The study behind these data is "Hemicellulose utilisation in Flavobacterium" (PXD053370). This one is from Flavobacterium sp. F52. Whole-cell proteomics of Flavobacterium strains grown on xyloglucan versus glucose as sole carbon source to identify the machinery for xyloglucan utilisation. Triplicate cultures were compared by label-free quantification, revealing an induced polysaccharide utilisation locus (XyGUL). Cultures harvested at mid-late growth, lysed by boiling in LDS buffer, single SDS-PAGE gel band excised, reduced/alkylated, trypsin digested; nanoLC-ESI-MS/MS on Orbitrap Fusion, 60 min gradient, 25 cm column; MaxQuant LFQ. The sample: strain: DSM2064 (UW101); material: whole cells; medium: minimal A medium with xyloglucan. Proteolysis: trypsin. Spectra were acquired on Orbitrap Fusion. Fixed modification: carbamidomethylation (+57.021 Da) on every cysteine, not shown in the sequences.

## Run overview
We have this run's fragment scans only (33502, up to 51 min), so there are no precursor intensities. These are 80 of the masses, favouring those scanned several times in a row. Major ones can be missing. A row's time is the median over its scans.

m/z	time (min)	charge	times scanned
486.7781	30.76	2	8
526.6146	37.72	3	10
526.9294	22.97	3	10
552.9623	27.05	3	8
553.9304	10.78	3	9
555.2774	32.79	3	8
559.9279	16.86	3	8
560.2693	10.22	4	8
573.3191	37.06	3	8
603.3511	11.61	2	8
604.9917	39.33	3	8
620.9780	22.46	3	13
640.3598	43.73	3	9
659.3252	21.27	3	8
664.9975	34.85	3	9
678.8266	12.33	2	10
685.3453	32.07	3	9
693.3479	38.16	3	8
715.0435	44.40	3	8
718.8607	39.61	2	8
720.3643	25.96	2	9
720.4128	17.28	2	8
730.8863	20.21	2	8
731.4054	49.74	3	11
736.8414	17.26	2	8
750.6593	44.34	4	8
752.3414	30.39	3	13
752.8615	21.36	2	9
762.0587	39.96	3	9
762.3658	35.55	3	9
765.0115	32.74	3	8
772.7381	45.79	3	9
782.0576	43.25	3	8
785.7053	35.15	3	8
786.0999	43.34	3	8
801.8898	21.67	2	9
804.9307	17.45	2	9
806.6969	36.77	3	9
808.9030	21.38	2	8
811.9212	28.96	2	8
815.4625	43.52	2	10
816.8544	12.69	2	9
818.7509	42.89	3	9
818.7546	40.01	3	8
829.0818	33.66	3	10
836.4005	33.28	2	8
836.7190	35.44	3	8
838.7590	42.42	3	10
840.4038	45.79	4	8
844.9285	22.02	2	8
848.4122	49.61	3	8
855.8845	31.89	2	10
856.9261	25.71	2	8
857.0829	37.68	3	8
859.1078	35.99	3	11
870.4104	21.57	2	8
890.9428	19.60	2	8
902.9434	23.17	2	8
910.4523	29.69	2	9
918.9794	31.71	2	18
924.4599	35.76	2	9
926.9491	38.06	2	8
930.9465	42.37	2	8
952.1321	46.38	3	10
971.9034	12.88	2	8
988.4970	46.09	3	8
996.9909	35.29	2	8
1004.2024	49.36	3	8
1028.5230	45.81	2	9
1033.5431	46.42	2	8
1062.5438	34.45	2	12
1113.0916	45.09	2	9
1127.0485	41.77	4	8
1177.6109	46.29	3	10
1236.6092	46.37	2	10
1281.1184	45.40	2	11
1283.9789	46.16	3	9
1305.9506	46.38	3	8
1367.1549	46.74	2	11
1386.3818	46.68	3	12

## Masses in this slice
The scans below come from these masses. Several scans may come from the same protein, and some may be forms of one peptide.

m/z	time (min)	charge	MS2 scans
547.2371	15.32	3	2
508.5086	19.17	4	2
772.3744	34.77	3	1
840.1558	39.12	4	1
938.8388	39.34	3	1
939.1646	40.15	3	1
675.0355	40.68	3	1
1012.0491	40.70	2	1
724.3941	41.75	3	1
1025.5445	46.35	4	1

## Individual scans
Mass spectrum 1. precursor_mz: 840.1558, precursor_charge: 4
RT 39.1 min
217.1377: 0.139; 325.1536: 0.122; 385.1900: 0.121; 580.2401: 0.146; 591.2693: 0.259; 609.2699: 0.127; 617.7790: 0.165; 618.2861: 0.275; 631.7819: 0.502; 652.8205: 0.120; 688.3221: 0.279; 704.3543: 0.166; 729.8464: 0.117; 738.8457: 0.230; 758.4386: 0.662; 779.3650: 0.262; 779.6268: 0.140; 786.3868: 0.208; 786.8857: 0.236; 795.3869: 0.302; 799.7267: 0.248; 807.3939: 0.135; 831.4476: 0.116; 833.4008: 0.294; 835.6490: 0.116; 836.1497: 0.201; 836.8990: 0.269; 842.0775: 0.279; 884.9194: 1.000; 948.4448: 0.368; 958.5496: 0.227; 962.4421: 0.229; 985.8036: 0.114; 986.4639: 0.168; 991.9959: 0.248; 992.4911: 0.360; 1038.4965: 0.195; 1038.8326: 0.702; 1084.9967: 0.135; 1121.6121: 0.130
Putative peptide: MIASLHDENNHITIPGFYDKVEELSAEER
Certainty: fairly high, 90%
Marked peaks: a2 217.1377, b4-18 385.1900, int(PGFYD) 580.2401, y5 591.2693, b11^2+ 631.7819, y11^2+ 652.8205, b12^2+ 688.3221, y6 704.3543, b13-18^2+ 729.8464, b13^2+ 738.8457, b14-18^2+ 786.3868, b14-17^2+ 786.8857, b14^2+ 795.3869, y28^4+ 807.3939, y7 833.4008, p-18^4+ 835.6490, y15^2+ 884.9194, y8 962.4421, y25^3+ 985.8036, y17^2+ 991.9959, y17^2+ isotope 992.4911, y27^3+ 1038.4965, y27^3+ isotope 1038.8326, b19^2+ 1084.9967

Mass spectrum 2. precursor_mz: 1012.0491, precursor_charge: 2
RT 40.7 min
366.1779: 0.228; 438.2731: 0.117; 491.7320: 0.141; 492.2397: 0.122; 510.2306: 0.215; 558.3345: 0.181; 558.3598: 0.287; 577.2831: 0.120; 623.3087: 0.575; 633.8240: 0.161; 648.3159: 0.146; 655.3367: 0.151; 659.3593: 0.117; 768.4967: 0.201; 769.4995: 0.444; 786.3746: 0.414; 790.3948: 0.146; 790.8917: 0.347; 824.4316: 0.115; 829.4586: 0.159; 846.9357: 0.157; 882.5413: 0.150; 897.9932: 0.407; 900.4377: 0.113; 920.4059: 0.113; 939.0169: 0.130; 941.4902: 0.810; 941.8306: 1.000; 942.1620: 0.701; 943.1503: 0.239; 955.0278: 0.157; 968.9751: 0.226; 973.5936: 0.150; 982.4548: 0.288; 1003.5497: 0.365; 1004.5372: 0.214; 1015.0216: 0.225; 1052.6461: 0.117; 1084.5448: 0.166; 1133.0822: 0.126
Putative peptide: DLHSGLYGGAVANPINILAK
Certainty: high, 99%
Marked peaks: b3 366.1779, int(PINI) 438.2731, b5 510.2306, y5 558.3598, b6 623.3087, y7 768.4967, b7 786.3746, b16^2+ 790.3948, y17^2+ 829.4586, b17^2+ 846.9357, y8 882.5413, y18^2+ 897.9932, p-17^2+ 1003.5497, y10 1052.6461

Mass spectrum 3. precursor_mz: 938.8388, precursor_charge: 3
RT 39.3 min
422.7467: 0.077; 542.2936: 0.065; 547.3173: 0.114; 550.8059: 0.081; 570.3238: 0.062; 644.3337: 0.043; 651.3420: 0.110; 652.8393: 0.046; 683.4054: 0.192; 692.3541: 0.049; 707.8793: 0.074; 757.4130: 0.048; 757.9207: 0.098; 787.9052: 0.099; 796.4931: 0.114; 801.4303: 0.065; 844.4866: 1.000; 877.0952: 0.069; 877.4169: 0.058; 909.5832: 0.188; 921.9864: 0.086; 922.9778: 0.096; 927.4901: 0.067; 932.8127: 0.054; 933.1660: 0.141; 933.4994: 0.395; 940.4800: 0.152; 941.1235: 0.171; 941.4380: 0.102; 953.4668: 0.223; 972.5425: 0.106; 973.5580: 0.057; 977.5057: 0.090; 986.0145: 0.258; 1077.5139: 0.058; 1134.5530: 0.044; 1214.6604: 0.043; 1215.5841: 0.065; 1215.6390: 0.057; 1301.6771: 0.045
Putative peptide: LKNDVILISDTGMISNQQPSITTGLR
Certainty: fairly high, 90%
Marked peaks: y8^2+ 422.7467, y10-17^2+ 542.2936, y5 547.3173, y10^2+ 550.8059, b5 570.3238, y12^2+ 651.3420, b6 683.4054, b13-17^2+ 692.3541, y13^2+ 707.8793, b14^2+ 757.4130, b7 796.4931, y8 844.4866, b8 909.5832, b17^2+ 921.9864, p-17^3+ 933.1660, p-17^3+ isotope 933.4994, y18^2+ 953.4668, y9 972.5425, b18-17^2+ 977.5057, b18^2+ 986.0145, y11 1214.6604, y12 1301.6771

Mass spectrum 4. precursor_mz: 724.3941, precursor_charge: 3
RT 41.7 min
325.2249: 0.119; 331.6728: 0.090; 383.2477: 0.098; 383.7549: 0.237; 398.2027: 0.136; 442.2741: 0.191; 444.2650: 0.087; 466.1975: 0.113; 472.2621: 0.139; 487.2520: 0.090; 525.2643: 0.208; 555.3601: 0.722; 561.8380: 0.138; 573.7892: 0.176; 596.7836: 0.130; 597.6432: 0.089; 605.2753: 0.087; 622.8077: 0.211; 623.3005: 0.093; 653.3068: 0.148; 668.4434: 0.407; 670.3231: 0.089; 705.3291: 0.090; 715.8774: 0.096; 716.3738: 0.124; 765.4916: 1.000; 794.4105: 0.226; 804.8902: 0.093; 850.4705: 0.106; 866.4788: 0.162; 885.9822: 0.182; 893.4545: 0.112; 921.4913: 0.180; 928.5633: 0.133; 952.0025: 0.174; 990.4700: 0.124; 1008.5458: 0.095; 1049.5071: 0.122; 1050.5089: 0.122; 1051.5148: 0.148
Putative peptide: GVLMAIHPDDPPYPILGLPR
Certainty: fairly high, 90%
Marked peaks: y7^2+ 383.2477, y4 442.2741, a5 444.2650, b5 472.2621, b10^2+ 525.2643, y5 555.3601, y10^2+ 561.8380, b11^2+ 573.7892, y6 668.4434, y13-18^2+ 716.3738, y7 765.4916, y15^2+ 850.4705, y16^2+ 885.9822, y8 928.5633, b10 1049.5071, b10 isotope 1050.5089, b10 2nd isotope 1051.5148

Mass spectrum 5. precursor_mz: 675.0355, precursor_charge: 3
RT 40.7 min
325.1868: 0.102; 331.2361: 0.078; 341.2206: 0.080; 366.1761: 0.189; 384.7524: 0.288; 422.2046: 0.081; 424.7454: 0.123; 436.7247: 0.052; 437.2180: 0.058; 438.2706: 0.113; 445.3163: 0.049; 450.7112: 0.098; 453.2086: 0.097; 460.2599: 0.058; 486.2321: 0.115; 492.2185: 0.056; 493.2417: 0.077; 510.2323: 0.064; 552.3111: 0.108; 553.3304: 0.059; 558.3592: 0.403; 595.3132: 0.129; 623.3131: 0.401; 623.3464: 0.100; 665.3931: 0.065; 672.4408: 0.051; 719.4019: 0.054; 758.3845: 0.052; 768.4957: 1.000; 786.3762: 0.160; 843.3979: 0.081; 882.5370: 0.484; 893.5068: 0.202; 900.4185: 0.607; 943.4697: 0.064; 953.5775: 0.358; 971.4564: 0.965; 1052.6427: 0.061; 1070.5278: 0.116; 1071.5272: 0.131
Same neutral mass as scan 2, at another charge and at about the same time. Recurring here: that scan's b3, b5, b6, b7, y5, y7, y8 and y10.
Putative peptide: DLHSGLYGGAVANPINILAK
Certainty: high, 99%
Marked peaks: int(NPI) 325.1868, y3 331.2361, int(INI) 341.2206, b3 366.1761, y7^2+ 384.7524, b8^2+ 422.2046, int(PINI) 438.2706, b9^2+ 450.7112, b4 453.2086, b10^2+ 486.2321, b5-18 492.2185, b5 510.2323, y5 558.3592, b6 623.3131, a7 758.3845, y7 768.4957, b7 786.3762, b8 843.3979, y8 882.5370, b9 900.4185, y9 953.5775, b10 971.4564, y10 1052.6427, b11 1070.5278, b11 isotope 1071.5272

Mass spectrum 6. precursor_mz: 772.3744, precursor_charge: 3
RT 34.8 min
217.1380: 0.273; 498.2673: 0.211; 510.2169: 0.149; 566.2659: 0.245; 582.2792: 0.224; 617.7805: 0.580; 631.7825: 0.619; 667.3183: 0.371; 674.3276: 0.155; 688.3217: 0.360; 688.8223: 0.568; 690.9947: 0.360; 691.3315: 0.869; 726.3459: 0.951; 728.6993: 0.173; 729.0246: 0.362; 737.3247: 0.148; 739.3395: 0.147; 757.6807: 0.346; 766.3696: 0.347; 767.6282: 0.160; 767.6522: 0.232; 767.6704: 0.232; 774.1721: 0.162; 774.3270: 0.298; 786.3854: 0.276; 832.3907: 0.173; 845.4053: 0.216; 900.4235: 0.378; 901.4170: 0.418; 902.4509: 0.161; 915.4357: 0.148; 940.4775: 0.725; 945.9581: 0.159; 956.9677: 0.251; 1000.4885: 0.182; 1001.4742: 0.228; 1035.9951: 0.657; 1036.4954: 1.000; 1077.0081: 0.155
Putative peptide: MIASLHDENNHITIPGFYDK
Certainty: fairly high, 90%
Marked peaks: a2 217.1380, b5-18 498.2673, b11^2+ 631.7825, y17^3+ 667.3183, b12^2+ 688.3217, b12^2+ isotope 688.8223, y6 726.3459, y19^3+ 728.6993, p-18^3+ 766.3696, b14-18^2+ 786.3854, y15^2+ 900.4235, y8 940.4775, b17^2+ 945.9581, y16^2+ 956.9677, y17^2+ 1000.4885, y18^2+ 1035.9951, y18^2+ isotope 1036.4954

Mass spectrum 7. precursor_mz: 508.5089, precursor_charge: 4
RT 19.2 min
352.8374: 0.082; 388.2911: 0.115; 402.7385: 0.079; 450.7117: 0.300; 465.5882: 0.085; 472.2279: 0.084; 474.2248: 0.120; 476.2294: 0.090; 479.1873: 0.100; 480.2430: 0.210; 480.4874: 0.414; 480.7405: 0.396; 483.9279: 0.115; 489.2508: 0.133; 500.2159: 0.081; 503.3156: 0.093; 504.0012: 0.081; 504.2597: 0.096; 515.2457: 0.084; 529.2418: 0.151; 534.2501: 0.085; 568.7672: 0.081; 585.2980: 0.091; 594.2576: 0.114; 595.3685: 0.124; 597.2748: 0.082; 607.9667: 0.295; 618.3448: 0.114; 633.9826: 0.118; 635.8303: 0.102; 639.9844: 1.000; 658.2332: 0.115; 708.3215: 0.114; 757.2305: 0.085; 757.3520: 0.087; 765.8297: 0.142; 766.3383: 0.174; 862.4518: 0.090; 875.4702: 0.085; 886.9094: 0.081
Putative peptide: LPMRPDHGHQMLDDLKK
Certainty: fairly high, 90%
Marked peaks: y3 388.2911, y16^4+ 480.2430, y4 503.3156, p-18^4+ 504.0012, p-17^4+ 504.2597, y5 618.3448, y16^3+ 639.9844

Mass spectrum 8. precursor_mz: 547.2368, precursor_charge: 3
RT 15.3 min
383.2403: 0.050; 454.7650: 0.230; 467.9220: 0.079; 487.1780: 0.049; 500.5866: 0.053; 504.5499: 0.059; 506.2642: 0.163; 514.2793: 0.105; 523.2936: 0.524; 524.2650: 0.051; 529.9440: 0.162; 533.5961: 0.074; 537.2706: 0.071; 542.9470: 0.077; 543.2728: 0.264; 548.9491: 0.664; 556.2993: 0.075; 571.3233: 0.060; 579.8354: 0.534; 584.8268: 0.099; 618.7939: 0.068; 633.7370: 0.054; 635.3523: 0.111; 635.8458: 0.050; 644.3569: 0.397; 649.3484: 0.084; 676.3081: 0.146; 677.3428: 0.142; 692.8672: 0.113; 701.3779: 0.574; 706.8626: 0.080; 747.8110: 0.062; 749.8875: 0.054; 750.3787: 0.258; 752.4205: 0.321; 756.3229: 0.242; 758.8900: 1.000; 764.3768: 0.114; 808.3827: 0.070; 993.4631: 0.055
Putative peptide: GACDDKGQMYMHVK
Certainty: fairly high, 90%
Marked peaks: y3 383.2403, y12^3+ 504.5499, y4 514.2793, y10^2+ 618.7939, y11^2+ 676.3081, y5 677.3428, y12-17^2+ 747.8110, y12^2+ 756.3229, y6 808.3827, y8 993.4631

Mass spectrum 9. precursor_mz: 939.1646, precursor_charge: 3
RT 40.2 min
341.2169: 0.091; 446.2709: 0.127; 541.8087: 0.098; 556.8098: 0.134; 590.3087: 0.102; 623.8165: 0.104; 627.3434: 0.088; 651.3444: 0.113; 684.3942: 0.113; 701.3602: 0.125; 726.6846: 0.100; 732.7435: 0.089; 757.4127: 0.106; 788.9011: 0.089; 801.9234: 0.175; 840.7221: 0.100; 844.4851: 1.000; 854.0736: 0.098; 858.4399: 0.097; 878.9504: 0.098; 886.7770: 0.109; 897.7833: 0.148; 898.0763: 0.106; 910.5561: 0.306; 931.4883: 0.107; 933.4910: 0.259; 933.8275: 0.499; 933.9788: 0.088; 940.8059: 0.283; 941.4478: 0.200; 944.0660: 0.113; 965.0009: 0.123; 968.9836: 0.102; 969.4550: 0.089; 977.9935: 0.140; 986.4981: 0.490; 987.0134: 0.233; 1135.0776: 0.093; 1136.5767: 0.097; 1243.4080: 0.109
Compared with scan 3, the neutral mass is about 0.98 Da heavier. Recurring here: scan 3's y8 and y12^2+. Shifted by that mass, divided by the ion's charge: that scan's b6 to 684.3942, b8 to 910.5561, b18^2+ to 986.4981.
Putative peptide: LKN[Deamidated]DVILISDTGMISNQQPSITTGLR
Certainty: medium, 80%
Marked peaks: y4 446.2709, y10-18^2+ 541.8087, b10^2+ 556.8098, b12-17^2+ 627.3434, y12^2+ 651.3444, b6 684.3942, b13^2+ 701.3602, y15^2+ 801.9234, y8 844.4851, b16^2+ 858.4399, b8 910.5561, p-17^3+ 933.4910, p-17^3+ isotope 933.8275, b18-17^2+ 977.9935, b18^2+ 986.4981, b21^2+ 1135.0776

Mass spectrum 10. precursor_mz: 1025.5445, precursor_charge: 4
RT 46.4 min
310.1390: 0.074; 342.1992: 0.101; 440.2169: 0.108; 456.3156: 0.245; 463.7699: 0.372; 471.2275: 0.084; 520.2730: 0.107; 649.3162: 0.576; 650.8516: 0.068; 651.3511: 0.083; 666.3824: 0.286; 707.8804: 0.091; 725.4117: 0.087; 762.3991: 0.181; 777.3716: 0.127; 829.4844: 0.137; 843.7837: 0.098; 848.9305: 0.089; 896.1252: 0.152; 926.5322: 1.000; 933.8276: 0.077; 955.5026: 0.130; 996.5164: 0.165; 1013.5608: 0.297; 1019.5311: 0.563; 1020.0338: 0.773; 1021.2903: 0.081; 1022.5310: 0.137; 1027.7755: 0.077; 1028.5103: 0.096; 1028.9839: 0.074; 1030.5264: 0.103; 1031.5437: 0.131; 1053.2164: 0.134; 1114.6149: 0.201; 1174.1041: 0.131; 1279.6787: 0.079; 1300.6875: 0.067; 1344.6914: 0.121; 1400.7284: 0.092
Putative peptide: IIDPNLPTVLVYGHYDVQPPDPLELWTSPPFEPVIK
Certainty: fairly high, 90%
Marked peaks: int(PPD) 310.1390, b3 342.1992, y4 456.3156, y8^2+ 463.7699, int(PPDPL) 520.2730, int(PPDPLE) 649.3162, y11^2+ 650.8516, y11^2+ isotope 651.3511, b6 666.3824, y7 829.4844, y8 926.5322, b17^2+ 955.5026, y9 1013.5608, b18^2+ 1019.5311, b18^2+ isotope 1020.0338, p-17^4+ 1021.2903, y18-18^2+ 1022.5310, y18^2+ 1031.5437, y10 1114.6149, b21^2+ 1174.1041, y11 1300.6875

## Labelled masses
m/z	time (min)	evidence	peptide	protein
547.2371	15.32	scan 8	GACDDKGQMYMHVK	Acetylornithine deacetylase/Succinyl-diaminopimelate desuccinylase (A0A1G5B7J1)
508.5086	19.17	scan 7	LPMRPDHGHQMLDDLKK	Mannonate dehydratase (A0AAC9D2E6)
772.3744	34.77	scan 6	MIASLHDENNHITIPGFYDK	Acetylornithine deacetylase/Succinyl-diaminopimelate desuccinylase (A0A1G5B7J1)
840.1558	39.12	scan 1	MIASLHDENNHITIPGFYDKVEELSAEER	Acetylornithine deacetylase/Succinyl-diaminopimelate desuccinylase (A0A1G5B7J1)
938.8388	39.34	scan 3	LKNDVILISDTGMISNQQPSITTGLR	Acetylornithine deacetylase/Succinyl-diaminopimelate desuccinylase (A0A1G5B7J1)
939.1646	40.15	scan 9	LKN[Deamidated]DVILISDTGMISNQQPSITTGLR (uncertain)	Acetylornithine deacetylase/Succinyl-diaminopimelate desuccinylase (A0A1G5B7J1), if the peptide is right
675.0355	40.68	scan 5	DLHSGLYGGAVANPINILAK	Acetylornithine deacetylase/Succinyl-diaminopimelate desuccinylase (A0A1G5B7J1)
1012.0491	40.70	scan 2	DLHSGLYGGAVANPINILAK	Acetylornithine deacetylase/Succinyl-diaminopimelate desuccinylase (A0A1G5B7J1)
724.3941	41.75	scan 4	GVLMAIHPDDPPYPILGLPR	Mannonate dehydratase (A0AAC9D2E6)
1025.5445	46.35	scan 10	IIDPNLPTVLVYGHYDVQPPDPLELWTSPPFEPVIK	Acetylornithine deacetylase/Succinyl-diaminopimelate desuccinylase (A0A1G5B7J1)

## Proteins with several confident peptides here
- Scans 1, 2, 3, 5, 6, 8 and 10: 6 peptides of Acetylornithine deacetylase/Succinyl-diaminopimelate desuccinylase (BB050_01256, A0A1G5B7J1, Flavobacterium anhuiense). These scans cover residues 73-108, 122-135, 176-201 and 216-264 of its 462 residues. Scan 9 may belong here too.
- Scans 4 and 7: 2 peptides of Mannonate dehydratase (uxuA_2, A0AAC9D2E6, Flavobacterium anhuiense). These scans cover residues 236-255 and 349-365 of its 394 residues.